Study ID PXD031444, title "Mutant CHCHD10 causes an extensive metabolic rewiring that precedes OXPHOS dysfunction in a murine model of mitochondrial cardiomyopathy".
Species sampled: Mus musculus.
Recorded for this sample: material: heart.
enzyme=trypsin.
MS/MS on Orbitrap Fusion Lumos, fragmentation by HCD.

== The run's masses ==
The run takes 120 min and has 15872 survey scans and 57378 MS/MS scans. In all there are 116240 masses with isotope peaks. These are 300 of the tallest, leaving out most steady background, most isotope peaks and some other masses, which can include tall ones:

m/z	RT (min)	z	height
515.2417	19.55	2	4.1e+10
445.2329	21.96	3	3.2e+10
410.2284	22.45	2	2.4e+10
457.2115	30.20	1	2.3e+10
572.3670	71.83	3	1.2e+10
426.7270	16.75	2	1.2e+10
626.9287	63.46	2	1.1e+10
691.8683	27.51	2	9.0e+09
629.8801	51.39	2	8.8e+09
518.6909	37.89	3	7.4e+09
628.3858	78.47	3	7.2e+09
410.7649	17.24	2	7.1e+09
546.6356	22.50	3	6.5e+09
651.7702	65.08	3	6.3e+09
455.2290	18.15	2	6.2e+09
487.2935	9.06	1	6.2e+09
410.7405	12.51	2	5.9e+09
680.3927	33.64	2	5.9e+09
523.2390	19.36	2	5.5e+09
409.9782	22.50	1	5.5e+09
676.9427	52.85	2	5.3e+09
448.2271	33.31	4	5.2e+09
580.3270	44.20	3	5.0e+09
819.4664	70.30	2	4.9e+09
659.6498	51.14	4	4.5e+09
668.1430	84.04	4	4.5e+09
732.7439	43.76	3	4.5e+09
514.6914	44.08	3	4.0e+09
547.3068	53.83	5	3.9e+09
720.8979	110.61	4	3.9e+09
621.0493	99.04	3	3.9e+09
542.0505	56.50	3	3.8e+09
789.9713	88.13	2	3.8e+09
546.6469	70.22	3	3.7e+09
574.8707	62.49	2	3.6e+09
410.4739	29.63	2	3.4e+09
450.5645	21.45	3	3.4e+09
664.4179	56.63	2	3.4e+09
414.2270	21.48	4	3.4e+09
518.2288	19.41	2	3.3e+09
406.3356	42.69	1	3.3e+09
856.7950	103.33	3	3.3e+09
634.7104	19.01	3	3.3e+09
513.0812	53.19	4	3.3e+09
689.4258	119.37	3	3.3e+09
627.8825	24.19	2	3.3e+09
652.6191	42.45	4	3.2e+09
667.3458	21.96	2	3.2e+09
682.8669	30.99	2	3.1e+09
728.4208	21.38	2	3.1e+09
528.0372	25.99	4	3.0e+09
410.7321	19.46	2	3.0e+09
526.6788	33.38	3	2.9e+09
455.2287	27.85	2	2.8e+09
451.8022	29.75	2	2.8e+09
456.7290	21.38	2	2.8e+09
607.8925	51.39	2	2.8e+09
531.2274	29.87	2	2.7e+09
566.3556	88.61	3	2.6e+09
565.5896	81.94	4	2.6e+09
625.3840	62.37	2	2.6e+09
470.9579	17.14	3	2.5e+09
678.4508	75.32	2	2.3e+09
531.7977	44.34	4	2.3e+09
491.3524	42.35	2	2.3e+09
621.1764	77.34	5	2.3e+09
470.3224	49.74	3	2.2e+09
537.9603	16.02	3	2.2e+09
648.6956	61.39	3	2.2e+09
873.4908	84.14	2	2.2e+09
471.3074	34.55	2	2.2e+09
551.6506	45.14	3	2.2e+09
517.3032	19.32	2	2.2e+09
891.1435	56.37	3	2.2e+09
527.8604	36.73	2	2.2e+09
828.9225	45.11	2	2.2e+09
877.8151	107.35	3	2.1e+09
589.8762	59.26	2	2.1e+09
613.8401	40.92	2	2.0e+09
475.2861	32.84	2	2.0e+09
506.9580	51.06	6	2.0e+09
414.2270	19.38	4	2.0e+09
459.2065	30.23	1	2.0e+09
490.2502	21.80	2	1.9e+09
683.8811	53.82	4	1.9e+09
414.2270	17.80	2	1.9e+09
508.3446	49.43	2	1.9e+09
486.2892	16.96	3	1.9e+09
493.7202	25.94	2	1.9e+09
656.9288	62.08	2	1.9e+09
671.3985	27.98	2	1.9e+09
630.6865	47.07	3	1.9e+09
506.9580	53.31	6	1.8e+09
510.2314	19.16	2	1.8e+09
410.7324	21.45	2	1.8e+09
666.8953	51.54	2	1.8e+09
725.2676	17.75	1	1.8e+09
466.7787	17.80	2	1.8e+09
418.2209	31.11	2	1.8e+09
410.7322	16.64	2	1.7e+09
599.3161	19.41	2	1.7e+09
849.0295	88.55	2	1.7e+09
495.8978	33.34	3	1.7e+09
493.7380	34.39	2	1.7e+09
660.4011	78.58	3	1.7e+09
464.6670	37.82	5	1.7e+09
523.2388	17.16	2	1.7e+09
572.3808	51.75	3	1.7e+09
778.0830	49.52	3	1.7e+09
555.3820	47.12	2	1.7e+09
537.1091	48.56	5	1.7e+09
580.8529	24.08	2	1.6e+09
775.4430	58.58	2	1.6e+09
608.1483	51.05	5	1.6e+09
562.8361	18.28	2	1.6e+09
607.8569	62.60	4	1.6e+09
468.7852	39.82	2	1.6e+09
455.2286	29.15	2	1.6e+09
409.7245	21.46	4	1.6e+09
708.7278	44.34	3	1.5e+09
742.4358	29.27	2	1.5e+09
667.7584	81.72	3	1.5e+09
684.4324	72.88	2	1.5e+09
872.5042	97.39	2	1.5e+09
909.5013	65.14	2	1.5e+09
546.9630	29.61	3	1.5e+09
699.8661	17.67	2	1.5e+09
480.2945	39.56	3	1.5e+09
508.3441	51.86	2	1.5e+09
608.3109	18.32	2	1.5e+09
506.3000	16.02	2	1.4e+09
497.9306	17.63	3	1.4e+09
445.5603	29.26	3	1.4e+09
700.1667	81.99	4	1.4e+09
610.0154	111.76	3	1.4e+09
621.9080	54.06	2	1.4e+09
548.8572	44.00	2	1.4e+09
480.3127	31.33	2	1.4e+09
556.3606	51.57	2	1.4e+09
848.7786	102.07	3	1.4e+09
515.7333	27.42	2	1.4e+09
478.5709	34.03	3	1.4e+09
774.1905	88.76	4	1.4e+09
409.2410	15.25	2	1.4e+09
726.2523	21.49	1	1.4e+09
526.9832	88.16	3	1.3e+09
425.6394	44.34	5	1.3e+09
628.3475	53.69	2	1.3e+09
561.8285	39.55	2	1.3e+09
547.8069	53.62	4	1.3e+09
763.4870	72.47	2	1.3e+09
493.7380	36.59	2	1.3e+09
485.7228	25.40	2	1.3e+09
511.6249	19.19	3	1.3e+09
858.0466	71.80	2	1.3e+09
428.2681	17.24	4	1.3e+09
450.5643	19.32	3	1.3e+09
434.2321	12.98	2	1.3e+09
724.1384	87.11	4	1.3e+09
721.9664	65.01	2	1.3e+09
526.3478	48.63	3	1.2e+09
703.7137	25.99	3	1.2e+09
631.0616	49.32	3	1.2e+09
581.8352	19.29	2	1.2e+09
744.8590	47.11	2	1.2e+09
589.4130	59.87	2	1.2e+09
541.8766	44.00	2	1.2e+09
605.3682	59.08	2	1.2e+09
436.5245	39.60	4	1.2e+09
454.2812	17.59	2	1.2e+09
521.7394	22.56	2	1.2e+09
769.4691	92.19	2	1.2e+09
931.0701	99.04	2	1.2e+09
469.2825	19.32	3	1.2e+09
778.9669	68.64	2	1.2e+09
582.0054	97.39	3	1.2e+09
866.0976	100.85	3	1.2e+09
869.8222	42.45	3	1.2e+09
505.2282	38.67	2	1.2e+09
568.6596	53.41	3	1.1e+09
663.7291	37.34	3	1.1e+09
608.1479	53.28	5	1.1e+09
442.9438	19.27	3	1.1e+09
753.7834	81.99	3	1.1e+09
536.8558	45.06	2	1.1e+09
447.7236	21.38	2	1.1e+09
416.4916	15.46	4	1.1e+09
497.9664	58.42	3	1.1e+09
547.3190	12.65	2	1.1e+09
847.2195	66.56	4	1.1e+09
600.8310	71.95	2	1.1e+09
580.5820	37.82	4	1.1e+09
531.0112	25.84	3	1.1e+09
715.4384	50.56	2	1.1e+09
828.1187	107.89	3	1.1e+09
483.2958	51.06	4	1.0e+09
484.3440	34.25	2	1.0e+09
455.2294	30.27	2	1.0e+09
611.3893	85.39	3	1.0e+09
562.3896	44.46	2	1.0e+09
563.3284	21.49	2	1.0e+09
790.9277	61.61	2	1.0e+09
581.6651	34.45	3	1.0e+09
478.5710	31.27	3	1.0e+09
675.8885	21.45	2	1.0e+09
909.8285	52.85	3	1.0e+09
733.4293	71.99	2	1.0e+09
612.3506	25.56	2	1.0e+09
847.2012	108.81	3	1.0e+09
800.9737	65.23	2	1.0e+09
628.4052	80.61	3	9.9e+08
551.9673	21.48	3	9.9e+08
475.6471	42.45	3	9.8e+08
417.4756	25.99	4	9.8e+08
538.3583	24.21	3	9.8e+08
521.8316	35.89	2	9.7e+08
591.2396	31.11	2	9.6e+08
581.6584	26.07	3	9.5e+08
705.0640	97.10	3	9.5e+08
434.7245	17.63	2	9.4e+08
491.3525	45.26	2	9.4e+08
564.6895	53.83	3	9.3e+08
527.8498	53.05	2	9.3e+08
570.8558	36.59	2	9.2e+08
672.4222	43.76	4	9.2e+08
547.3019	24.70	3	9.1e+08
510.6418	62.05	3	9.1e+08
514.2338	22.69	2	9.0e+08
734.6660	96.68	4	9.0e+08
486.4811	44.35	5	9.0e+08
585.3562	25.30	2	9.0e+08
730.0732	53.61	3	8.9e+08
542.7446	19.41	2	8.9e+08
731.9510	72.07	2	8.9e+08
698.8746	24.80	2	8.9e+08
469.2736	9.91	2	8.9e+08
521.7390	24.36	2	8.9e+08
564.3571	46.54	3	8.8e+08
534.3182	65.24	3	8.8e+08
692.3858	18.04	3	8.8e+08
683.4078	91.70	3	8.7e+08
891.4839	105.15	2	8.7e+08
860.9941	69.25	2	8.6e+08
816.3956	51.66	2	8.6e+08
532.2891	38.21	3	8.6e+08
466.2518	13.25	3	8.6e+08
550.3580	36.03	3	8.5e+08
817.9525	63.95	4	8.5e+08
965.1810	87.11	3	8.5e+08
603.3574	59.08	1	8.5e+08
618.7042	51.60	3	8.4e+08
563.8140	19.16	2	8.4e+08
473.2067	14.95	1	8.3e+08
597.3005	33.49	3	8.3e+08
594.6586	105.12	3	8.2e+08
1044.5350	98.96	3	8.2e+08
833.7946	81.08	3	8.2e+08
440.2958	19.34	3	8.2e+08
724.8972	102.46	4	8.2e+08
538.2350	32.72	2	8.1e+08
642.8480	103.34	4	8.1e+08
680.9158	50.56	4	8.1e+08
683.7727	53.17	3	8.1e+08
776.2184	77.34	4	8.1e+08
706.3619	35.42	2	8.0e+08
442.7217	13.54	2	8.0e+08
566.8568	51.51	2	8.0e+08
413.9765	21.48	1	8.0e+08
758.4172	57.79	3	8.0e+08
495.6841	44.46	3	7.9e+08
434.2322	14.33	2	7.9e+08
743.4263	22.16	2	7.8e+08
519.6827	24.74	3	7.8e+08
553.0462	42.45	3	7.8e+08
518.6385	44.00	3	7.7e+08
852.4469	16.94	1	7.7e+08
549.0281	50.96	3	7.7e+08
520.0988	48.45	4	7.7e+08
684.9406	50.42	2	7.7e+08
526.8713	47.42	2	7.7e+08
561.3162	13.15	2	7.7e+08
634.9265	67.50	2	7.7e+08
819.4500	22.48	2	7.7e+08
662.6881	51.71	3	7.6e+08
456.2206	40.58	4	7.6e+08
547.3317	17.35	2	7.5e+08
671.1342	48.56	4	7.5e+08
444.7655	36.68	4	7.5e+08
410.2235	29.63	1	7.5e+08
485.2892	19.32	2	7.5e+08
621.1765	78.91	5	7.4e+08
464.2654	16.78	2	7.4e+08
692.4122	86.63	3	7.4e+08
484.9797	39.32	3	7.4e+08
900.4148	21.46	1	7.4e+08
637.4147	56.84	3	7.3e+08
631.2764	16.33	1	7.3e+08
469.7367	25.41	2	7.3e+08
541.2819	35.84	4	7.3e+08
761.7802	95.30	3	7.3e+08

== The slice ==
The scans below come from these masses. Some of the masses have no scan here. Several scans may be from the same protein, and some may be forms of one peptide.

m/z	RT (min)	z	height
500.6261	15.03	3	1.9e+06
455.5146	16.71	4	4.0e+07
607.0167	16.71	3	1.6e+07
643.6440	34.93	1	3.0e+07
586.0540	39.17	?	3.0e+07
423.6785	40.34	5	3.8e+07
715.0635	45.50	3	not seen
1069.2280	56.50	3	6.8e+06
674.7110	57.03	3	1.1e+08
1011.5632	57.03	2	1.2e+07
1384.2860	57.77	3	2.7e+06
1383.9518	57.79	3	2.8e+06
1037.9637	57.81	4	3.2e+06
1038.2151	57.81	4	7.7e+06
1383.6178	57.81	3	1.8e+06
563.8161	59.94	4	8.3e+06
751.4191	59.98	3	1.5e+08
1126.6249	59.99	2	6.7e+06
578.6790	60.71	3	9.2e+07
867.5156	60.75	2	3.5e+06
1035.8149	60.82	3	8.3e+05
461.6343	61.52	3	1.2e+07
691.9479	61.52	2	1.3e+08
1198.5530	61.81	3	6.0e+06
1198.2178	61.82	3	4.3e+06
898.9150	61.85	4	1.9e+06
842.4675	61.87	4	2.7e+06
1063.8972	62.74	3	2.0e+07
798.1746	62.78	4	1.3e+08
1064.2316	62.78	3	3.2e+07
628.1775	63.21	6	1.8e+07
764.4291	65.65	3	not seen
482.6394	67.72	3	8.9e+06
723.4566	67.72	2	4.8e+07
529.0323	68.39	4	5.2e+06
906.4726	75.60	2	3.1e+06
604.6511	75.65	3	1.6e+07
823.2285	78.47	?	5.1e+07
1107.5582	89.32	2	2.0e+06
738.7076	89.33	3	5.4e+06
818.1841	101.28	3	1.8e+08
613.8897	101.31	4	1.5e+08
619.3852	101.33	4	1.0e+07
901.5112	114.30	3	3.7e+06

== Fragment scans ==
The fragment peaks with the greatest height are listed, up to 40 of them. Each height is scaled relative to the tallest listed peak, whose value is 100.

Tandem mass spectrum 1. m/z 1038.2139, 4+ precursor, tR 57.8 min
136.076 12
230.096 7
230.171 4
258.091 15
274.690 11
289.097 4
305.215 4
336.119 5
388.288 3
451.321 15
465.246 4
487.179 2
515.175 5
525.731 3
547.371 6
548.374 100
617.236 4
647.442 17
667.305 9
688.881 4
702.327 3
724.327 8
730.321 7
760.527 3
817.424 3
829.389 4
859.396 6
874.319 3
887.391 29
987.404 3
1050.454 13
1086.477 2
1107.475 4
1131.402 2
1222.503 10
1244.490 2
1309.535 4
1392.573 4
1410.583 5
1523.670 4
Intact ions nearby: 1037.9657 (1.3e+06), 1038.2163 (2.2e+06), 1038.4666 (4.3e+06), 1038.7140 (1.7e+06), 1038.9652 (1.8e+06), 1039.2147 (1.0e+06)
ID: [+304.2071]-C[+57.0215]SDGYYGDSTLGTSSDC[+57.0215]QPC[+57.0215]PC[+57.0215]PGGSSC[+57.0215]AIVPK[+304.2071] with an M+1 precursor
Confidence in the match: good
Source protein: Laminin subunit gamma-1 (Lamc1, P02468)
Fragment assignments: 136.076 imm. Y; 230.096 internal-PC[+57.0215]-CO; 258.091 internal-PC[+57.0215]; 274.690 y2++; 289.097 internal-C[+57.0215]Q; 305.215 tag ion; 336.119 internal-DGY; 451.321 y1; 465.246 b1; 515.175 internal-PC[+57.0215]PC[+57.0215]; 548.374 y2; 647.442 y3; 667.305 b3; 688.881 y11++; 724.327 b4; 760.527 y4; 817.424 y13++; 859.396 a5; 887.391 b5; 1050.454 b6; 1107.475 b7; 1222.503 b8; 1309.535 b9; 1392.573 b10-H2O; 1410.583 b10; 1523.670 b11

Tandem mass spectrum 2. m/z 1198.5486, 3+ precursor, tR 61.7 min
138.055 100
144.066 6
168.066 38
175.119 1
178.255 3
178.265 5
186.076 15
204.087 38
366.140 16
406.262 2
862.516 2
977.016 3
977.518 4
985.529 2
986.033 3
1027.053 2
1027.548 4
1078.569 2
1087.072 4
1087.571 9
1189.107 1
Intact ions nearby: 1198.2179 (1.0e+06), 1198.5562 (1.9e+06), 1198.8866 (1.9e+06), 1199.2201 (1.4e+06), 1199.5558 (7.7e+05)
ID: [+304.2071]-TAN[+1622.5816]ETSAEAYNLLLR with an M+1 precursor
Confidence in the match: good
Source protein: Laminin subunit gamma-1 (Lamc1, P02468)
Fragment assignments: 138.055 HexNAc fragment; 144.066 HexNAc fragment; 168.066 HexNAc-2H2O; 175.119 y1; 186.076 HexNAc-H2O; 204.087 HexNAc; 366.140 HexHexNAc; 406.262 b1; 862.516 y7; 985.529 Y0++; 986.033 Y0++ isotope; 1087.072 Y1++; 1087.571 Y1++ isotope

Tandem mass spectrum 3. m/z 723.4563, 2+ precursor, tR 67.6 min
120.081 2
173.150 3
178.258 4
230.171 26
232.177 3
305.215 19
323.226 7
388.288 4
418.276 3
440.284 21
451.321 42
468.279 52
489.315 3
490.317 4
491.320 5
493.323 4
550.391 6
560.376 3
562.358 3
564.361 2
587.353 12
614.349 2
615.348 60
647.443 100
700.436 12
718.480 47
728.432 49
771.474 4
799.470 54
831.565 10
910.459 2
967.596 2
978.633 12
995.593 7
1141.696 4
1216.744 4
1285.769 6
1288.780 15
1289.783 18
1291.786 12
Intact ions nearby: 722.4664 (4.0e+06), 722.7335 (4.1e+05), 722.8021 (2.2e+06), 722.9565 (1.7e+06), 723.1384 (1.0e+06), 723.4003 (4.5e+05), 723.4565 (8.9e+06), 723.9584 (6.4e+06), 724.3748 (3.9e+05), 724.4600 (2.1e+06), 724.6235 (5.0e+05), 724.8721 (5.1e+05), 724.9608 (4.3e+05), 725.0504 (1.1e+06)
ID: [+304.2071]-YFIAPVK[+304.2071]
Confidence in the match: firm
Source protein: Laminin subunit gamma-1 (Lamc1, P02468)
Fragment assignments: 120.081 imm. F; 305.215 tag ion; 440.284 a1; 451.321 y1; 468.279 b1; 550.391 y2; 587.353 a2; 615.348 b2; 647.443 y3; 700.436 a3; 718.480 y4; 728.432 b3; 771.474 a4; 799.470 b4; 831.565 y5; 967.596 a6; 978.633 y6; 995.593 b6

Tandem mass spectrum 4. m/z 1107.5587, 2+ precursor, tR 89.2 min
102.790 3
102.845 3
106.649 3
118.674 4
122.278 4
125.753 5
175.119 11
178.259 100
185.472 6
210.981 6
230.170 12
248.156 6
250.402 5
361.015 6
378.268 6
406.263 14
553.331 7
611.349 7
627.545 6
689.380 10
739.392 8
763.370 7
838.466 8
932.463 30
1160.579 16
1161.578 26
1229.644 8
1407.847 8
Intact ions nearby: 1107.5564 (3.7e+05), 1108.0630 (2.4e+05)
ID: [+304.2071]-TFGEVTDLDNEVNGMLR
Confidence in the match: firm
Source protein: Laminin subunit gamma-1 (Lamc1, P02468)
Fragment assignments: 175.119 y1; 378.268 a1; 406.263 b1; 553.331 b2; 689.380 y6; 739.392 b4; 838.466 b5; 932.463 y8; 1160.579 y10

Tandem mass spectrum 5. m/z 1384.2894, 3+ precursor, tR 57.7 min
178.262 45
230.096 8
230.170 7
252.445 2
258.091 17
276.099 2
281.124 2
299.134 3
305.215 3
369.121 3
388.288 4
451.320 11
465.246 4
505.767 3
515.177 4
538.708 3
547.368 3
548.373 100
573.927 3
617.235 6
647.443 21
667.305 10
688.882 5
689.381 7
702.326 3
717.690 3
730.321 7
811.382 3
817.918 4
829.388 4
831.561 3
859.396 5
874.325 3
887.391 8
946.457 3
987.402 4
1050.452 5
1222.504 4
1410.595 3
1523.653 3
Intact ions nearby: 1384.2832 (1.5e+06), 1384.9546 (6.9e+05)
ID: [+304.2071]-C[+57.0215]SDGYYGDSTLGTSSDC[+57.0215]QPC[+57.0215]PC[+57.0215]PGGSSC[+57.0215]AIVPK[+304.2071] with an M+2 precursor
Confidence in the match: good
Source protein: Laminin subunit gamma-1 (Lamc1, P02468)
Fragment assignments: 230.096 internal-PC[+57.0215]-CO; 258.091 internal-PC[+57.0215]; 299.134 internal-PGGS; 305.215 tag ion; 451.320 y1; 465.246 b1; 515.177 internal-PC[+57.0215]PC[+57.0215]; 548.373 y2; 647.443 y3; 667.305 b3; 688.882 y11++; 689.381 y11++ isotope; 831.561 y5; 859.396 a5; 887.391 b5; 1050.452 b6; 1222.504 b8; 1523.653 b11

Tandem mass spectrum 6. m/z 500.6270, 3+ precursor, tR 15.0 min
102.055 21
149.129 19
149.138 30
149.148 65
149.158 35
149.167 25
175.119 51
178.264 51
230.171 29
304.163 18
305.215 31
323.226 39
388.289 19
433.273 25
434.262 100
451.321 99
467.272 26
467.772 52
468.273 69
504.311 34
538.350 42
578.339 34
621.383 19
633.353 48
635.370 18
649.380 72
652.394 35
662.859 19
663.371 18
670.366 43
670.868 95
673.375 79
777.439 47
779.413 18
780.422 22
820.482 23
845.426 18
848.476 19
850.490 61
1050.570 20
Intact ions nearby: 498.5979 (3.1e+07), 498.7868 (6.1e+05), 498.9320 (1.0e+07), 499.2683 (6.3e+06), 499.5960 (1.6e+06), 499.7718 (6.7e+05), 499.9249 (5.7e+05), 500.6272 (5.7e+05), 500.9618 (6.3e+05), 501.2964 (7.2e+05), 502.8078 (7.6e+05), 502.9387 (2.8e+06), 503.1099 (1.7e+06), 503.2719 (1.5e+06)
ID: NRPPLAAGANSK[+304.2071]
Confidence in the match: firm
Source protein: Lamina-associated polypeptide 2, isoforms beta/delta/epsilon/gamma (Tmpo, Q61029)
Fragment assignments: 305.215 tag ion; 451.321 y1; 538.350 y2; 578.339 b5; 621.383 a6; 635.370 y3-NH3; 649.380 b6; 652.394 y3; 777.439 b8; 820.482 a9; 848.476 b9

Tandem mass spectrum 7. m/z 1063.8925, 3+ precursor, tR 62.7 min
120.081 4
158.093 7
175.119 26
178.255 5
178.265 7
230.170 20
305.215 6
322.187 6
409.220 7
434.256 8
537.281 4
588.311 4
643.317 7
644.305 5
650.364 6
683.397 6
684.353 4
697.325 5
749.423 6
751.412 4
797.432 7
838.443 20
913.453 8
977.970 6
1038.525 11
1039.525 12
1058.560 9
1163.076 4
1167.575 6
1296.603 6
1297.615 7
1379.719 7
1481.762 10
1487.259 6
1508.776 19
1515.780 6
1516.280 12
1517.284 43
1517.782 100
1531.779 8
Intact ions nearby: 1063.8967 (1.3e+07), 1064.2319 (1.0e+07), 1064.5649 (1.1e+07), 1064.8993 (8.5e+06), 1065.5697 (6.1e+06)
ID: [+304.2071]-EK[+304.2071]LQEEMLQREEAESTLQSFR
Confidence in the match: firm
Source protein: Vimentin (Vim, P20152)
Fragment assignments: 120.081 imm. F; 158.093 y1-NH3; 175.119 y1; 305.215 tag ion; 322.187 y2; 409.220 y3; 434.256 b1; 537.281 y4; 650.364 y5; 683.397 b6++; 751.412 y6; 838.443 y7; 1038.525 y9; 1039.525 y9 isotope; 1167.575 y10; 1296.603 y11; 1297.615 y11 isotope

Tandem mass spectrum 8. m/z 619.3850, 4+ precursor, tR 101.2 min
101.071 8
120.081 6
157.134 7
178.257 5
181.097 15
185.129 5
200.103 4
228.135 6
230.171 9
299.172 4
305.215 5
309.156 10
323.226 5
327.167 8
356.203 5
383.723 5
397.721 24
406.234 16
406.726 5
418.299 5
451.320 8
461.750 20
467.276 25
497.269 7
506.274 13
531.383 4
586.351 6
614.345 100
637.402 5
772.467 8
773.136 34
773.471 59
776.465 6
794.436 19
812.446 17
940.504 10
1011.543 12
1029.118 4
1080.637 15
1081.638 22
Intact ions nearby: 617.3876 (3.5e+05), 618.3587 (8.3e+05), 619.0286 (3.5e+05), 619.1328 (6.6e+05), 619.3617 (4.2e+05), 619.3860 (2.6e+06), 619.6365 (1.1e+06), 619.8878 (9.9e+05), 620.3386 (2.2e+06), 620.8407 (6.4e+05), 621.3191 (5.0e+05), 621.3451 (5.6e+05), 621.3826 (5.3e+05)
ID: no reliable match

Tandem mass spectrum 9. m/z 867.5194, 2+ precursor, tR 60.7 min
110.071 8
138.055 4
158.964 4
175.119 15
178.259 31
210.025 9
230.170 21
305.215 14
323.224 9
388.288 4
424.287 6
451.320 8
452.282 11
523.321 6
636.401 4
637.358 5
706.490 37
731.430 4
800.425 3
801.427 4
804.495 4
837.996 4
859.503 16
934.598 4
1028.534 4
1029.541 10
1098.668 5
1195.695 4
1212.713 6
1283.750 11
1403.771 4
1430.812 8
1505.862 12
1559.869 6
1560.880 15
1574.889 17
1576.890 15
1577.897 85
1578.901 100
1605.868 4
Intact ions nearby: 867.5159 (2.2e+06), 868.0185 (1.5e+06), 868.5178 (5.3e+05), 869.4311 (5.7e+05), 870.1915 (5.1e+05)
ID: [+304.2071]-FANYIDK[+304.2071]VR
Confidence in the match: firm
Source protein: Vimentin (Vim, P20152)
Fragment assignments: 175.119 y1; 305.215 tag ion; 424.287 a1; 452.282 b1; 523.321 b2; 637.358 b3; 706.490 y3; 800.425 b4; 804.495 y4-NH3; 934.598 y5; 1028.534 b6

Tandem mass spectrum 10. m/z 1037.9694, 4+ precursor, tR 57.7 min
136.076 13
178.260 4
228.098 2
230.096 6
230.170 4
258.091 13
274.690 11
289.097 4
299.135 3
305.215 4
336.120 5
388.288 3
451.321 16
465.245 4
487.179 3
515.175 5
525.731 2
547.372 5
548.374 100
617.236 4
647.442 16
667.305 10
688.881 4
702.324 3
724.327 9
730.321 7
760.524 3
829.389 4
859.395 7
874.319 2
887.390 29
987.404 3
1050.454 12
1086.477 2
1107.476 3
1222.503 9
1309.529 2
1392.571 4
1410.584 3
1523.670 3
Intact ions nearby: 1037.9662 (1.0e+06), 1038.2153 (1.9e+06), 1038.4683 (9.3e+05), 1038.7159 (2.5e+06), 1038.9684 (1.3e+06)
ID: [+304.2071]-C[+57.0215]SDGYYGDSTLGTSSDC[+57.0215]QPC[+57.0215]PC[+57.0215]PGGSSC[+57.0215]AIVPK[+304.2071]
Confidence in the match: good
Source protein: Laminin subunit gamma-1 (Lamc1, P02468)
Fragment assignments: 136.076 imm. Y; 230.096 internal-PC[+57.0215]-CO; 258.091 internal-PC[+57.0215]; 274.690 y2++; 289.097 internal-C[+57.0215]Q; 299.135 internal-PGGS; 305.215 tag ion; 336.120 internal-DGY; 451.321 y1; 465.245 b1; 515.175 internal-PC[+57.0215]PC[+57.0215]; 548.374 y2; 647.442 y3; 667.305 b3; 688.881 y11++; 724.327 b4; 760.524 y4; 859.395 a5; 887.390 b5; 1050.454 b6; 1107.476 b7; 1222.503 b8; 1309.529 b9; 1392.571 b10-H2O; 1410.584 b10; 1523.670 b11

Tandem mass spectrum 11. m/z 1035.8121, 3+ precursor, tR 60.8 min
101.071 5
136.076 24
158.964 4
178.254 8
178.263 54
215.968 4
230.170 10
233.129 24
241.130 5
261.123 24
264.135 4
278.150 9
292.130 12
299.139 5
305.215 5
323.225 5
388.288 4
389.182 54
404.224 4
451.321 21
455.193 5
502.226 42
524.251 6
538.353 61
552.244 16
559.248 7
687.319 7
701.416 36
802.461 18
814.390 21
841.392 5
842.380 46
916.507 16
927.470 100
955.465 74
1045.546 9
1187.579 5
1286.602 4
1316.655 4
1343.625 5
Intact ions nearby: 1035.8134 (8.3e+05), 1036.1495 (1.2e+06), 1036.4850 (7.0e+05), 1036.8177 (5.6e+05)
ID: TREDGPWIPYQYYSGSC[+57.0215]ENTYSK[+304.2071]
Confidence in the match: firm
Source protein: Laminin subunit gamma-1 (Lamc1, P02468)
Fragment assignments: 101.071 imm. Q; 136.076 imm. Y; 233.129 internal-PY-CO; 241.130 b2-NH3; 261.123 internal-PY; 264.135 internal-YQ-CO; 292.130 internal-YQ; 305.215 tag ion; 389.182 internal-PYQ; 451.321 y1; 455.193 internal-YQY; 502.226 b4; 538.353 y2; 552.244 internal-PYQY; 559.248 b5; 701.416 y3; 802.461 y4; 814.390 a7; 842.380 b7; 916.507 y5; 927.470 a8; 955.465 b8; 1045.546 y6; 1187.579 y7-H2O

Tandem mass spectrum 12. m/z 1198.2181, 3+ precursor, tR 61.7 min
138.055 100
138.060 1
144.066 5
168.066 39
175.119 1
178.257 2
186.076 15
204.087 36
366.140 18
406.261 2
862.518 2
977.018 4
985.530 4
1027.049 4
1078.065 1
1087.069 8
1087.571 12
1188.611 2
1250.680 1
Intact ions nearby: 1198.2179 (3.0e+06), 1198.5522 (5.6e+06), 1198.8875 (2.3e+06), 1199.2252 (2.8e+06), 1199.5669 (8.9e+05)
ID: [+304.2071]-TAN[+1622.5816]ETSAEAYNLLLR
Confidence in the match: good
Source protein: Laminin subunit gamma-1 (Lamc1, P02468)
Fragment assignments: 138.055 HexNAc fragment; 144.066 HexNAc fragment; 168.066 HexNAc-2H2O; 175.119 y1; 186.076 HexNAc-H2O; 204.087 HexNAc; 366.140 HexHexNAc; 406.261 b1; 862.518 y7; 985.530 Y0++; 1087.069 Y1++; 1087.571 Y1++ isotope; 1188.611 Y2++; 1250.680 y11

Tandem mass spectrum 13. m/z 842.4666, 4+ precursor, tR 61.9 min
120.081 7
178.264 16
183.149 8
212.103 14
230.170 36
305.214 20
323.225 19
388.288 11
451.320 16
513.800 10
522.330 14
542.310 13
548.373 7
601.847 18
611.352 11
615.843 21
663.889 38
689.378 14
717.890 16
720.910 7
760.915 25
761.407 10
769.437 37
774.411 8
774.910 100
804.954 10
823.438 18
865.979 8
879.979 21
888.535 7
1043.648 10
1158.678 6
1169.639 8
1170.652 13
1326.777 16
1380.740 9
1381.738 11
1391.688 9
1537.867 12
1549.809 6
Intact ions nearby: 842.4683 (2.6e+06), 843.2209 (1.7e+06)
ID: [+304.2071]-C[+57.0215]K[+304.2071]EGFFGNPLAPNPADK[+304.2071]C[+57.0215]K[+304.2071]
Confidence in the match: firm
Source protein: Laminin subunit gamma-1 (Lamc1, P02468)
Fragment assignments: 120.081 imm. F; 212.103 internal-NP; 305.214 tag ion; 451.320 y1; 513.800 b3++; 522.330 y3++; 542.310 b4++; 611.352 y2; 615.843 b5++; 663.889 y6++; 689.378 b6++; 717.890 b7++; 720.910 y7++; 769.437 y8++; 774.910 b8++; 804.954 y9++; 823.438 b9++; 879.979 b10++; 1043.648 y3; 1158.678 y4; 1326.777 y6; 1537.867 y8

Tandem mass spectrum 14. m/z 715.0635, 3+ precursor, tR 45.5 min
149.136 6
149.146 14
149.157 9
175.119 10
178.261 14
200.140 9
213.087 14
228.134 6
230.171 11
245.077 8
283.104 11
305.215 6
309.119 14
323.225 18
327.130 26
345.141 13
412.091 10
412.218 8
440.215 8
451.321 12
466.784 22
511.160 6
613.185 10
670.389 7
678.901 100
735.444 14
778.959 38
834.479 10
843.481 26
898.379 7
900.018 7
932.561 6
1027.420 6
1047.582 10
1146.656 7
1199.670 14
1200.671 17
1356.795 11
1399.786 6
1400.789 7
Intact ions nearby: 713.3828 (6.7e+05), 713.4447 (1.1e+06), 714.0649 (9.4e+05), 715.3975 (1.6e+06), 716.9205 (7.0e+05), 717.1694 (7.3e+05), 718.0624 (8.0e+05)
ID: ETNLESLPLVDTHSK[+304.2071]R
Confidence in the match: firm
Source protein: Vimentin (Vim, P20152)
Fragment assignments: 175.119 y1; 200.140 internal-NL-CO; 213.087 b2-H2O; 228.134 internal-NL; 305.215 tag ion; 327.130 b3-H2O; 345.141 b3; 440.215 b4-H2O; 466.784 y5++; 670.389 y9-NH3++; 678.901 y9++; 735.444 y10++; 778.959 y11++; 834.479 y12-H2O++; 843.481 y12++; 900.018 y13++; 932.561 y5; 1047.582 y6; 1146.656 y7; 1356.795 y9

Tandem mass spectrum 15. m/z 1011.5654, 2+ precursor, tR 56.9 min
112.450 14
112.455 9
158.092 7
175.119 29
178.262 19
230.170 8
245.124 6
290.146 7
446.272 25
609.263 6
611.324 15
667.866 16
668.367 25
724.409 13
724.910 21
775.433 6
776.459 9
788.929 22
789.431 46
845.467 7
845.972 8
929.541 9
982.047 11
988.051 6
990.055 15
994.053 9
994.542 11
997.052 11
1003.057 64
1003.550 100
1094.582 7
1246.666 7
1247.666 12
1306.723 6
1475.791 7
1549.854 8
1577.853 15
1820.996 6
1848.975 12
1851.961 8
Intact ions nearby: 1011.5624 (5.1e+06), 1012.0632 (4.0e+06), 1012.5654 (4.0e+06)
ID: [+304.2071]-SRVESTEQLIEIASR
Confidence in the match: firm
Source protein: Laminin subunit gamma-1 (Lamc1, P02468)
Fragment assignments: 158.092 y1-NH3; 175.119 y1; 245.124 y2-NH3; 446.272 y4; 611.324 b8++; 667.866 b9++; 668.367 b9++ isotope; 724.409 b10++; 724.910 b10++ isotope; 776.459 b4; 788.929 b11++; 845.467 b12++; 845.972 b12++ isotope; 929.541 y8; 1003.057 precursor-NH3++; 1003.550 precursor-NH3++ isotope; 1246.666 y11

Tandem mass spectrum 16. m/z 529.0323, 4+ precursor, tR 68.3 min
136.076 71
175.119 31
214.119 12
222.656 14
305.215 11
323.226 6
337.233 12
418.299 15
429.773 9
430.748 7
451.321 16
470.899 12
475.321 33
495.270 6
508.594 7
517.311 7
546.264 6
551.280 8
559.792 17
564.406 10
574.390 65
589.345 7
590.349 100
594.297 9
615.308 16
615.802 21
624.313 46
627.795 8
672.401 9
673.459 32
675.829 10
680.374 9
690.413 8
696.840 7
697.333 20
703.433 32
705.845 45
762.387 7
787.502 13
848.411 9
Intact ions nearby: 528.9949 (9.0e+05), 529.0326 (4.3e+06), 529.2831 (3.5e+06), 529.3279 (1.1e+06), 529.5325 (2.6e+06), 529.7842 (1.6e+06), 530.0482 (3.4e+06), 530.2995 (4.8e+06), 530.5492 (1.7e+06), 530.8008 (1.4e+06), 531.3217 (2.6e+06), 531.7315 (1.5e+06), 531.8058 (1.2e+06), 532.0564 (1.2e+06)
ID: [+304.2071]-LGDLYEEEMRELRR
Confidence in the match: firm
Source protein: Vimentin (Vim, P20152)
Fragment assignments: 136.076 imm. Y; 175.119 y1; 222.656 y3++; 305.215 tag ion; 418.299 b1; 430.748 y6++; 470.899 y10+++; 475.321 b2; 495.270 y7++; 508.594 y11+++; 551.280 y8-NH3++; 559.792 y8++; 590.349 b3; 615.308 y9-H2O++; 615.802 y9-NH3++; 624.313 y9++; 696.840 y10-H2O++; 697.333 y10-NH3++; 703.433 b4; 705.845 y10++; 762.387 y11++; 848.411 y13++

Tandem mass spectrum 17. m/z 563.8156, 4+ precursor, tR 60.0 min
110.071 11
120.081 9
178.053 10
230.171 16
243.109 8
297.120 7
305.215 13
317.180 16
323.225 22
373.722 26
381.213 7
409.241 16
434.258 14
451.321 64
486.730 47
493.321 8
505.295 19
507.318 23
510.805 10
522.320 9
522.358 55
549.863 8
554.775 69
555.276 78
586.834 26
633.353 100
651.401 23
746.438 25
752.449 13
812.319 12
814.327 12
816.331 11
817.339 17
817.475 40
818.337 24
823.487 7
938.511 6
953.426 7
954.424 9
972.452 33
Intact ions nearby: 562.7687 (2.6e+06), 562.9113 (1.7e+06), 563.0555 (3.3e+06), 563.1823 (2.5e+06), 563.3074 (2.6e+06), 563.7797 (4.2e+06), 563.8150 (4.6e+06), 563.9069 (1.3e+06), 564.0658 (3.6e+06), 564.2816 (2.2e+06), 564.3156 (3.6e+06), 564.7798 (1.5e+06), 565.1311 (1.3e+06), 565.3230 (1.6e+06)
ID: [+304.2071]-EAQLALGNAAADATEAK[+304.2071]
Confidence in the match: firm
Source protein: Laminin subunit gamma-1 (Lamc1, P02468)
Fragment assignments: 243.109 internal-GNA; 305.215 tag ion; 434.258 b1; 451.321 y1; 505.295 b2; 522.358 y2; 633.353 b3; 651.401 y3; 746.438 b4; 752.449 y4; 817.475 b5; 823.487 y5; 938.511 y6

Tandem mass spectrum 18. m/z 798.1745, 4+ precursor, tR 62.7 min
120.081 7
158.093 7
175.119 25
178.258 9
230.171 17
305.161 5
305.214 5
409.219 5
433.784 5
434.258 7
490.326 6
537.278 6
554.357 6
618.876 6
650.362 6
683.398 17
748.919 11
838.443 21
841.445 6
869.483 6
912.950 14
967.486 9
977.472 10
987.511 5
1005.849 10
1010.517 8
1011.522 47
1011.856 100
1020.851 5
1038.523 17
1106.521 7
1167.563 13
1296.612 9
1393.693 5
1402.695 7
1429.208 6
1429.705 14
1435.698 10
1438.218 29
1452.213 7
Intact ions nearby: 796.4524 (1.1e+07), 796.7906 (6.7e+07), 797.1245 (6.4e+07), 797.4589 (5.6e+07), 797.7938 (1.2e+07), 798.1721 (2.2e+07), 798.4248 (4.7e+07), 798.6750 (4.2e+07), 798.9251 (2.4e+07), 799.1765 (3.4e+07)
The same neutral mass as scan 7, at another charge and at about the same time. The peaks in common include that scan's y1, y3, y4, y5, y7, y9, y10 and y11.
ID: [+304.2071]-EK[+304.2071]LQEEMLQREEAESTLQSFR
Confidence in the match: firm
Source protein: Vimentin (Vim, P20152)
Fragment assignments: 120.081 imm. F; 158.093 y1-NH3; 175.119 y1; 305.161 y2-NH3; 305.214 tag ion; 409.219 y3; 433.784 b2++; 434.258 b1; 490.326 b3++; 537.278 y4; 554.357 b4++; 618.876 b5++; 650.362 y5; 683.398 b6++; 748.919 b7++; 838.443 y7; 869.483 b9++; 912.950 y15++; 967.486 y8; 977.472 y16++; 1038.523 y9; 1167.563 y10; 1296.612 y11

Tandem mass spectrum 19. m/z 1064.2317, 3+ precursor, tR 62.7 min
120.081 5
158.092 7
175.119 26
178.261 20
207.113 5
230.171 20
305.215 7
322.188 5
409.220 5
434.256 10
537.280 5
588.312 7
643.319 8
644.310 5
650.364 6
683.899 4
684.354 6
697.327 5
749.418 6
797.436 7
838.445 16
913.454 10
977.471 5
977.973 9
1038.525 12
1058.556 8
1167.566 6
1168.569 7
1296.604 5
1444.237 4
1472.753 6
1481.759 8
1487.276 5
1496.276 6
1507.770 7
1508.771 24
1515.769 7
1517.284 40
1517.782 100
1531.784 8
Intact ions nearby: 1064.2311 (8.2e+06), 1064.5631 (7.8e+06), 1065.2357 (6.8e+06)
ID: [+304.2071]-EK[+304.2071]LQEEMLQREEAESTLQSFR with an M+1 precursor
Confidence in the match: fair
Lower-ranked matches: [+304.2071]-EK[+304.2071]LQ[+0.9840]EEMLQREEAESTLQSFR, speculative
The extra dalton could be deamidation or an isotope peak.
Source protein: Vimentin (Vim, P20152)
Fragment assignments, assuming the first: 120.081 imm. F; 158.092 y1-NH3; 175.119 y1; 305.215 tag ion; 322.188 y2; 409.220 y3; 434.256 b1; 537.280 y4; 650.364 y5; 838.445 y7; 977.471 y16++; 977.973 y16++ isotope; 1038.525 y9; 1167.566 y10; 1168.569 y10 isotope; 1296.604 y11

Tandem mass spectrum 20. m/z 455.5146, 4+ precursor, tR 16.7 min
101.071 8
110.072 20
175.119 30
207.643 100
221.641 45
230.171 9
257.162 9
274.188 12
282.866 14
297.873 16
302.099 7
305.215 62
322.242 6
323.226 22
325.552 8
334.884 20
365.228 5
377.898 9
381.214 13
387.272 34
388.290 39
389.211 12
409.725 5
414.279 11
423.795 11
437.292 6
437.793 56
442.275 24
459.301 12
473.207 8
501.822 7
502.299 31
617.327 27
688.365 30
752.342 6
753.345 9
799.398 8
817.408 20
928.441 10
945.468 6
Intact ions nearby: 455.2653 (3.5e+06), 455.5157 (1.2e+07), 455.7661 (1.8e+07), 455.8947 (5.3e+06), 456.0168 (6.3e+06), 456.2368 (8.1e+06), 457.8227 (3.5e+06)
ID: [+304.2071]-HK[+304.2071]QEADDIVR
Confidence in the match: firm
Source protein: Laminin subunit gamma-1 (Lamc1, P02468)
Fragment assignments: 101.071 imm. Q; 110.072 imm. H; 175.119 y1; 221.641 b1++; 257.162 y2-NH3; 274.188 y2; 302.099 internal-ADD; 305.215 tag ion; 334.884 b3+++; 377.898 b4+++; 387.272 y3; 414.279 a1; 437.793 b2++; 442.275 b1; 501.822 b3++; 502.299 y4; 617.327 y5; 688.365 y6; 799.398 y7-H2O; 817.408 y7; 928.441 y8-NH3; 945.468 y8

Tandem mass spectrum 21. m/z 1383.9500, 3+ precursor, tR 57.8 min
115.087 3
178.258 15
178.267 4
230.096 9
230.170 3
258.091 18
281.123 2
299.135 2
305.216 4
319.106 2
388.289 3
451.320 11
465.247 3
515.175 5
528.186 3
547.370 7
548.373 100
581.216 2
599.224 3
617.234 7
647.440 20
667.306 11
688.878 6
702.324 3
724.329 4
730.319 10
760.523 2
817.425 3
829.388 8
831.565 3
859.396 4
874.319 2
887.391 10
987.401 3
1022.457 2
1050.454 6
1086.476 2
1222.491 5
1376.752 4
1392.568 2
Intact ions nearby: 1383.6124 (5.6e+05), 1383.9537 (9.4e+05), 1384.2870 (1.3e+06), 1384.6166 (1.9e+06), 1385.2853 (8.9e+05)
ID: [+304.2071]-C[+57.0215]SDGYYGDSTLGTSSDC[+57.0215]QPC[+57.0215]PC[+57.0215]PGGSSC[+57.0215]AIVPK[+304.2071] with an M+1 precursor
Confidence in the match: good
Source protein: Laminin subunit gamma-1 (Lamc1, P02468)
Fragment assignments: 230.096 internal-PC[+57.0215]-CO; 258.091 internal-PC[+57.0215]; 299.135 internal-PGGS; 305.216 tag ion; 319.106 internal-SC[+57.0215]A; 451.320 y1; 465.247 b1; 515.175 internal-PC[+57.0215]PC[+57.0215]; 548.373 y2; 647.440 y3; 667.306 b3; 688.878 y11++; 724.329 b4; 760.523 y4; 817.425 y13++; 831.565 y5; 859.396 a5; 887.391 b5; 1022.457 a6; 1050.454 b6; 1222.491 b8; 1376.752 y11; 1392.568 b10-H2O

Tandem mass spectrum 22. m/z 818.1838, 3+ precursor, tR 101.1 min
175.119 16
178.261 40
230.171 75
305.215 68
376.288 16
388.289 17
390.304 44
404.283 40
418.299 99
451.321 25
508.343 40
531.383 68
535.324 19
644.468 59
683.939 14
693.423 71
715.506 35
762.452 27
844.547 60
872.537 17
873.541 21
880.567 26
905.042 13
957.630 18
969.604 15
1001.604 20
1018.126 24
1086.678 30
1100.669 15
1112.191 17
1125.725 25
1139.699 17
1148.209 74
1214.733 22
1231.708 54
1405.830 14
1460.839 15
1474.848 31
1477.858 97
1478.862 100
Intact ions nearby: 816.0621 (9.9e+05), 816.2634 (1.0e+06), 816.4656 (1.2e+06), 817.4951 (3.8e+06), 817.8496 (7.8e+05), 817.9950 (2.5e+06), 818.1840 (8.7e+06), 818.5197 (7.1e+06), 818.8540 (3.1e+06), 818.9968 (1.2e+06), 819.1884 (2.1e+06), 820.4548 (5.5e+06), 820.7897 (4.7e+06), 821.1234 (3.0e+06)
ID: [+304.2071]-ILLAELEQLK[+304.2071]GQGK[+304.2071]
Confidence in the match: firm
Source protein: Vimentin (Vim, P20152)
Fragment assignments: 305.215 tag ion; 390.304 a1; 418.299 b1; 451.321 y1; 508.343 y2; 531.383 b2; 644.468 b3; 683.939 y7++; 693.423 y4; 715.506 b4; 844.547 b5; 880.567 b10++; 905.042 y11++; 957.630 b6; 1018.126 y13++; 1086.678 b7; 1125.725 y5; 1214.733 b8

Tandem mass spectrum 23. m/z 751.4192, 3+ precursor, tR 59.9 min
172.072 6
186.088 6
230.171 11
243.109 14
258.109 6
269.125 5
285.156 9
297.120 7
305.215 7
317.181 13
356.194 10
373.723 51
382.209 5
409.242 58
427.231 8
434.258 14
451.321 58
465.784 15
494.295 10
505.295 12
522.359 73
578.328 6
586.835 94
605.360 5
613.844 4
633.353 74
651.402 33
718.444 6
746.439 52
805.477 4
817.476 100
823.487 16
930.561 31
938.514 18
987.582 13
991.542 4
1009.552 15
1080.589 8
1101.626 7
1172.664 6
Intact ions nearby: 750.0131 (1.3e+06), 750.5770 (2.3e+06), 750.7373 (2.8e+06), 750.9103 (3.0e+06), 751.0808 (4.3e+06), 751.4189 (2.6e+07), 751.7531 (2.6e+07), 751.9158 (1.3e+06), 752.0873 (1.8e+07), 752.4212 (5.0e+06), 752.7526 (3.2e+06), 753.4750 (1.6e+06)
Same neutral mass as scan 17, in a different charge state and at about the same time. Recurring here: scan 17's b3, b4, b5, y1, y2, y3, y5 and y6.
ID: [+304.2071]-EAQLALGNAAADATEAK[+304.2071]
Confidence in the match: firm
Source protein: Laminin subunit gamma-1 (Lamc1, P02468)
Fragment assignments: 172.072 internal-GN; 186.088 internal-NA; 243.109 internal-GNA; 258.109 internal-AAD; 285.156 internal-LGN; 305.215 tag ion; 356.194 internal-ALGN; 434.258 b1; 451.321 y1; 505.295 b2; 522.359 y2; 605.360 a3; 633.353 b3; 651.402 y3; 718.444 a4; 746.439 b4; 805.477 y5-H2O; 817.476 b5; 823.487 y5; 930.561 b6; 938.514 y6; 987.582 b7; 991.542 y7-H2O; 1009.552 y7; 1080.589 y8; 1101.626 b8; 1172.664 b9

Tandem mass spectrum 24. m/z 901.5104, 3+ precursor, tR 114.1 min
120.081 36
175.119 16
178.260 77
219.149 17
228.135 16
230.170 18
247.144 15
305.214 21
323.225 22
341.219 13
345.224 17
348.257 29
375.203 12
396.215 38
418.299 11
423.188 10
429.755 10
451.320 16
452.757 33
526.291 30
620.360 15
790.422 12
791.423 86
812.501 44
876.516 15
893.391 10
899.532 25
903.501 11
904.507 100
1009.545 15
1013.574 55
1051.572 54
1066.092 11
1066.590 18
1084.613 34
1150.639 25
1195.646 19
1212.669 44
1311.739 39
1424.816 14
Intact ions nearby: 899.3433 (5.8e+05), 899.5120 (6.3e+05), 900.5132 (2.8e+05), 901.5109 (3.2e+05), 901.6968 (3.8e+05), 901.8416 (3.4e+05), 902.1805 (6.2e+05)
ID: [+304.2071]-SIDNGIFVQLVQANSPASLVGLR
Confidence in the match: firm
Source protein: Syntenin-1 (Sdcbp, O08992)
Fragment assignments: 120.081 imm. F; 175.119 y1; 219.149 internal-FV-CO; 228.135 internal-VQ; 247.144 internal-FV; 305.214 tag ion; 341.219 internal-VQL; 345.224 y3; 375.203 internal-FVQ; 620.360 b3; 791.423 b5; 812.501 y8; 876.516 a6; 899.532 y9; 904.507 b6; 1013.574 y10; 1051.572 b7; 1084.613 y11; 1150.639 b8; 1195.646 y12-NH3; 1212.669 y12; 1311.739 y13; 1424.816 y14

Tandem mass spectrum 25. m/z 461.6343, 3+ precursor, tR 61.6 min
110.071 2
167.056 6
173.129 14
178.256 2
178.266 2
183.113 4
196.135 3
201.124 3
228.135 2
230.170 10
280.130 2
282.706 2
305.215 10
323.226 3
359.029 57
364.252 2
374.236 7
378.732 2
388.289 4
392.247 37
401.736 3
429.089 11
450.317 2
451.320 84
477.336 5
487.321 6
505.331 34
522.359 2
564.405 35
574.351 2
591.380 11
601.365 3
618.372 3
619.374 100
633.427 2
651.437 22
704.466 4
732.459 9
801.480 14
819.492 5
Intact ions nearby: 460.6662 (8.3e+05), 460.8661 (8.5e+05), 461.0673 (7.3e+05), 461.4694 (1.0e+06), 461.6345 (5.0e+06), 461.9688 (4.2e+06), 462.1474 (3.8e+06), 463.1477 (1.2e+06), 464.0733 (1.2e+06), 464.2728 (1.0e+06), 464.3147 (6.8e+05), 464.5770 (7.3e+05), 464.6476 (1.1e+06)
ID: [+304.2071]-SLNLSLK[+304.2071]
Confidence in the match: firm
Source protein: NADH-ubiquinone oxidoreductase chain 5 (Mtnd5, P03921)
Fragment assignments: 173.129 internal-LS-CO; 183.113 internal-LS-H2O; 201.124 internal-LS; 228.135 internal-LN; 282.706 y2++; 305.215 tag ion; 364.252 a1; 392.247 b1; 451.320 y1; 477.336 a2; 487.321 b2-H2O; 505.331 b2; 564.405 y2; 591.380 a3; 601.365 b3-H2O; 619.374 b3; 633.427 y3-H2O; 651.437 y3; 704.466 a4; 732.459 b4; 801.480 b5-H2O; 819.492 b5

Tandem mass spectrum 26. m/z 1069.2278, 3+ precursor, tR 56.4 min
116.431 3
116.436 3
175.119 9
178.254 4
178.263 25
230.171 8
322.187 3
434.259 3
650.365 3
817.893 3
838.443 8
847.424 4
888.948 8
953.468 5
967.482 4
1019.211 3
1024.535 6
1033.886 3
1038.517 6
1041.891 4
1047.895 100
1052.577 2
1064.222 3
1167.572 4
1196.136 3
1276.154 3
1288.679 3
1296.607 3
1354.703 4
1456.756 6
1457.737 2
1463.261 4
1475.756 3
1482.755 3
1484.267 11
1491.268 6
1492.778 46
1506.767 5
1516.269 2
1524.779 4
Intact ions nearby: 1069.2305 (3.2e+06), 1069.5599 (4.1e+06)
Against scan 18, the neutral mass is about 15.99 Da heavier. Recurring here: scan 18's b1, y1, y5, y7, y8, y9, y10 and y11.
ID: [+304.2071]-EK[+304.2071]LQEEM[+15.9949]LQREEAESTLQSFR
Confidence in the match: good
Source protein: Vimentin (Vim, P20152)
Fragment assignments: 175.119 y1; 322.187 y2; 434.259 b1; 650.365 y5; 838.443 y7; 847.424 y14++; 967.482 y8; 1038.517 y9; 1047.895 precursor-CH4SO+++; 1167.572 y10; 1296.607 y11; 1516.269 b20++

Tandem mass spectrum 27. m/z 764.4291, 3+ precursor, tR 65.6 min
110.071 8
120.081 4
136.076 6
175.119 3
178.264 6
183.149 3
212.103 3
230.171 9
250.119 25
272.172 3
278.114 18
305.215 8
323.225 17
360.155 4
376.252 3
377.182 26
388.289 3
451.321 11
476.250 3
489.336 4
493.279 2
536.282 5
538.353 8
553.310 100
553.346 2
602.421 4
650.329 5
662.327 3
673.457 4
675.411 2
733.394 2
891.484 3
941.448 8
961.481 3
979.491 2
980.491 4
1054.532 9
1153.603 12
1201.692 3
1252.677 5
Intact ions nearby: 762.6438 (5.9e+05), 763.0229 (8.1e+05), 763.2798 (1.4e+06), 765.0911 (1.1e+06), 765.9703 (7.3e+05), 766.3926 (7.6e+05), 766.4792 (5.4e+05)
ID: [+304.2071]-ETNLESLPLVDTHSK[+304.2071]
Confidence in the match: good
Source protein: Vimentin (Vim, P20152)
Fragment assignments: 110.071 imm. H; 305.215 tag ion; 451.321 y1; 538.353 y2; 675.411 y3; 891.484 b5; 961.481 b6-NH3

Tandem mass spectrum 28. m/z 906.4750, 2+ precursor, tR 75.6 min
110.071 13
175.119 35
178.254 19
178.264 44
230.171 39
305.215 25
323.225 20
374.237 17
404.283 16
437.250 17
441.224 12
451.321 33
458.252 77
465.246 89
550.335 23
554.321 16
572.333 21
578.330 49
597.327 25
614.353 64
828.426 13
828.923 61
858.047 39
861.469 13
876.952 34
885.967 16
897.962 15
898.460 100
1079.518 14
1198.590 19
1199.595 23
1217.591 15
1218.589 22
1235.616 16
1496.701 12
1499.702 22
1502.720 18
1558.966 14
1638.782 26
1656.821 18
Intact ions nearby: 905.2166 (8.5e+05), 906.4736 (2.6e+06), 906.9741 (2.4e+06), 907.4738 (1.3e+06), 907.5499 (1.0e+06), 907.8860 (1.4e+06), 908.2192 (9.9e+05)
ID: [+304.2071]-C[+57.0215]LPFFNDRPWR
Confidence in the match: firm
Source protein: Laminin subunit gamma-1 (Lamc1, P02468)
Fragment assignments: 175.119 y1; 305.215 tag ion; 437.250 a1; 441.224 y3-NH3; 458.252 y3; 465.246 b1; 550.335 a2; 578.330 b2; 597.327 y4-NH3; 614.353 y4; 897.962 precursor-NH3++; 1198.590 b7; 1199.595 b7 isotope; 1217.591 y9-NH3; 1218.589 y9-NH3 isotope

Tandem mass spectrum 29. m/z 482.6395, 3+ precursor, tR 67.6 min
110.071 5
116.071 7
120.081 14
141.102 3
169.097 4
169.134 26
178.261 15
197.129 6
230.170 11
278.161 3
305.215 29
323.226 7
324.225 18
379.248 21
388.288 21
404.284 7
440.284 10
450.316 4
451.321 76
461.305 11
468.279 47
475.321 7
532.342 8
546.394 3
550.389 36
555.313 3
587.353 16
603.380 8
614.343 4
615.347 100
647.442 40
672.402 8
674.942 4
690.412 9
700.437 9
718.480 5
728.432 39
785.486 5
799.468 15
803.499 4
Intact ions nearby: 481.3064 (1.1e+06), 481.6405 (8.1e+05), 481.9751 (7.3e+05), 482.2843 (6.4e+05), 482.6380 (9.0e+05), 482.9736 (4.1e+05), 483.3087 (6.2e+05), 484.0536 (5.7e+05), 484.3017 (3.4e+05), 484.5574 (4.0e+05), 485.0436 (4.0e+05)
The same neutral mass as scan 3, at another charge and at about the same time. Shared peaks include scan 3's b1, b2, b3, b4, y1, y2, y3 and y4.
ID: [+304.2071]-YFIAPVK[+304.2071]
Confidence in the match: firm
Source protein: Laminin subunit gamma-1 (Lamc1, P02468)
Fragment assignments: 120.081 imm. F; 141.102 internal-AP-CO; 169.097 internal-AP; 169.134 internal-PV-CO; 197.129 internal-PV; 305.215 tag ion; 324.225 y3++; 440.284 a1; 451.321 y1; 468.279 b1; 550.389 y2; 587.353 a2; 615.347 b2; 647.442 y3; 700.437 a3; 718.480 y4; 728.432 b3; 799.468 b4

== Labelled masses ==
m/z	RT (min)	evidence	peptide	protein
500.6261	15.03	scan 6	NRPPLAAGANSK[+304.2071]	Tmpo
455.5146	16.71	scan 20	[+304.2071]-HK[+304.2071]QEADDIVR	Lamc1
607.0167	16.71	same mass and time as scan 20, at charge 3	[+304.2071]-HK[+304.2071]QEADDIVR	Lamc1
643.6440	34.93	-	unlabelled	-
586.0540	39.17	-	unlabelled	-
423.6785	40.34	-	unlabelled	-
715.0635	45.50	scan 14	ETNLESLPLVDTHSK[+304.2071]R	Vim
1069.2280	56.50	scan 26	[+304.2071]-EK[+304.2071]LQEEM[+15.9949]LQREEAESTLQSFR	Vim
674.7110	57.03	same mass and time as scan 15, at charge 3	[+304.2071]-SRVESTEQLIEIASR	Lamc1
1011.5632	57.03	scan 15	[+304.2071]-SRVESTEQLIEIASR	Lamc1
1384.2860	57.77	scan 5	[+304.2071]-C[+57.0215]SDGYYGDSTLGTSSDC[+57.0215]QPC[+57.0215]PC[+57.0215]PGGSSC[+57.0215]AIVPK[+304.2071] with an M+2 precursor	Lamc1
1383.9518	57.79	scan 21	[+304.2071]-C[+57.0215]SDGYYGDSTLGTSSDC[+57.0215]QPC[+57.0215]PC[+57.0215]PGGSSC[+57.0215]AIVPK[+304.2071] with an M+1 precursor	Lamc1
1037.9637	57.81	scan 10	[+304.2071]-C[+57.0215]SDGYYGDSTLGTSSDC[+57.0215]QPC[+57.0215]PC[+57.0215]PGGSSC[+57.0215]AIVPK[+304.2071]	Lamc1
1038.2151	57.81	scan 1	[+304.2071]-C[+57.0215]SDGYYGDSTLGTSSDC[+57.0215]QPC[+57.0215]PC[+57.0215]PGGSSC[+57.0215]AIVPK[+304.2071] with an M+1 precursor	Lamc1
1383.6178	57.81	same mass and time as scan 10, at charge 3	[+304.2071]-C[+57.0215]SDGYYGDSTLGTSSDC[+57.0215]QPC[+57.0215]PC[+57.0215]PGGSSC[+57.0215]AIVPK[+304.2071]	Lamc1
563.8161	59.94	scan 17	[+304.2071]-EAQLALGNAAADATEAK[+304.2071]	Lamc1
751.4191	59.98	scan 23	[+304.2071]-EAQLALGNAAADATEAK[+304.2071]	Lamc1
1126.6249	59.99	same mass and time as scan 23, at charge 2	[+304.2071]-EAQLALGNAAADATEAK[+304.2071]	Lamc1
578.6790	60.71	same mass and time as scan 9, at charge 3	[+304.2071]-FANYIDK[+304.2071]VR	Vim
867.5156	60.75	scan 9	[+304.2071]-FANYIDK[+304.2071]VR	Vim
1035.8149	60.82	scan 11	TREDGPWIPYQYYSGSC[+57.0215]ENTYSK[+304.2071]	Lamc1
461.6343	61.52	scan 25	[+304.2071]-SLNLSLK[+304.2071]	Mtnd5
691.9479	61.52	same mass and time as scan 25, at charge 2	[+304.2071]-SLNLSLK[+304.2071]	Mtnd5
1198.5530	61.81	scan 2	[+304.2071]-TAN[+1622.5816]ETSAEAYNLLLR with an M+1 precursor	Lamc1
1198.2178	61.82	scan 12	[+304.2071]-TAN[+1622.5816]ETSAEAYNLLLR	Lamc1
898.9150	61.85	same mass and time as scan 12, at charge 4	[+304.2071]-TAN[+1622.5816]ETSAEAYNLLLR	Lamc1
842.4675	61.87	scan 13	[+304.2071]-C[+57.0215]K[+304.2071]EGFFGNPLAPNPADK[+304.2071]C[+57.0215]K[+304.2071]	Lamc1
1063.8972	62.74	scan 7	[+304.2071]-EK[+304.2071]LQEEMLQREEAESTLQSFR	Vim
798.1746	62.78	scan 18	[+304.2071]-EK[+304.2071]LQEEMLQREEAESTLQSFR	Vim
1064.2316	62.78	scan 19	[+304.2071]-EK[+304.2071]LQEEMLQREEAESTLQSFR with an M+1 precursor (uncertain)	Vim
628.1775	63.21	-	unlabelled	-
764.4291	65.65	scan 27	[+304.2071]-ETNLESLPLVDTHSK[+304.2071]	Vim
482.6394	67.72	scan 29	[+304.2071]-YFIAPVK[+304.2071]	Lamc1
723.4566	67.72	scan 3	[+304.2071]-YFIAPVK[+304.2071]	Lamc1
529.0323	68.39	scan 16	[+304.2071]-LGDLYEEEMRELRR	Vim
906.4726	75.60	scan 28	[+304.2071]-C[+57.0215]LPFFNDRPWR	Lamc1
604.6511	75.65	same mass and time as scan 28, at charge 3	[+304.2071]-C[+57.0215]LPFFNDRPWR	Lamc1
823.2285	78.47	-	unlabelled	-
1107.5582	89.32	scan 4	[+304.2071]-TFGEVTDLDNEVNGMLR	Lamc1
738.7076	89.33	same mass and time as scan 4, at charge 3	[+304.2071]-TFGEVTDLDNEVNGMLR	Lamc1
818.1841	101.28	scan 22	[+304.2071]-ILLAELEQLK[+304.2071]GQGK[+304.2071]	Vim
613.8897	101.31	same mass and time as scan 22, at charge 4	[+304.2071]-ILLAELEQLK[+304.2071]GQGK[+304.2071]	Vim
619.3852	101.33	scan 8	unlabelled	-
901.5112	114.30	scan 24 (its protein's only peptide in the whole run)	[+304.2071]-SIDNGIFVQLVQANSPASLVGLR	Sdcbp (rests on one peptide)

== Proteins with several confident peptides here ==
- Scans 1, 2, 3, 4, 5, 10, 11, 12, 13, 15, 17, 20, 21, 23, 28 and 29: 10 peptides of Laminin subunit gamma-1 (Lamc1, P02468). These scans cover residues 164-186, 317-327, 556-562, 752-784, 862-880, 1134-1148, 1188-1197, 1201-1215, 1405-1421 and 1448-1464 of its 1607 residues.
- Scans 7, 9, 14, 16, 18, 19, 22, 26 and 27: 6 peptides of Vimentin (Vim, P20152). These scans cover residues 114-122, 130-143, 146-159, 187-207 and 425-440 of its 466 residues.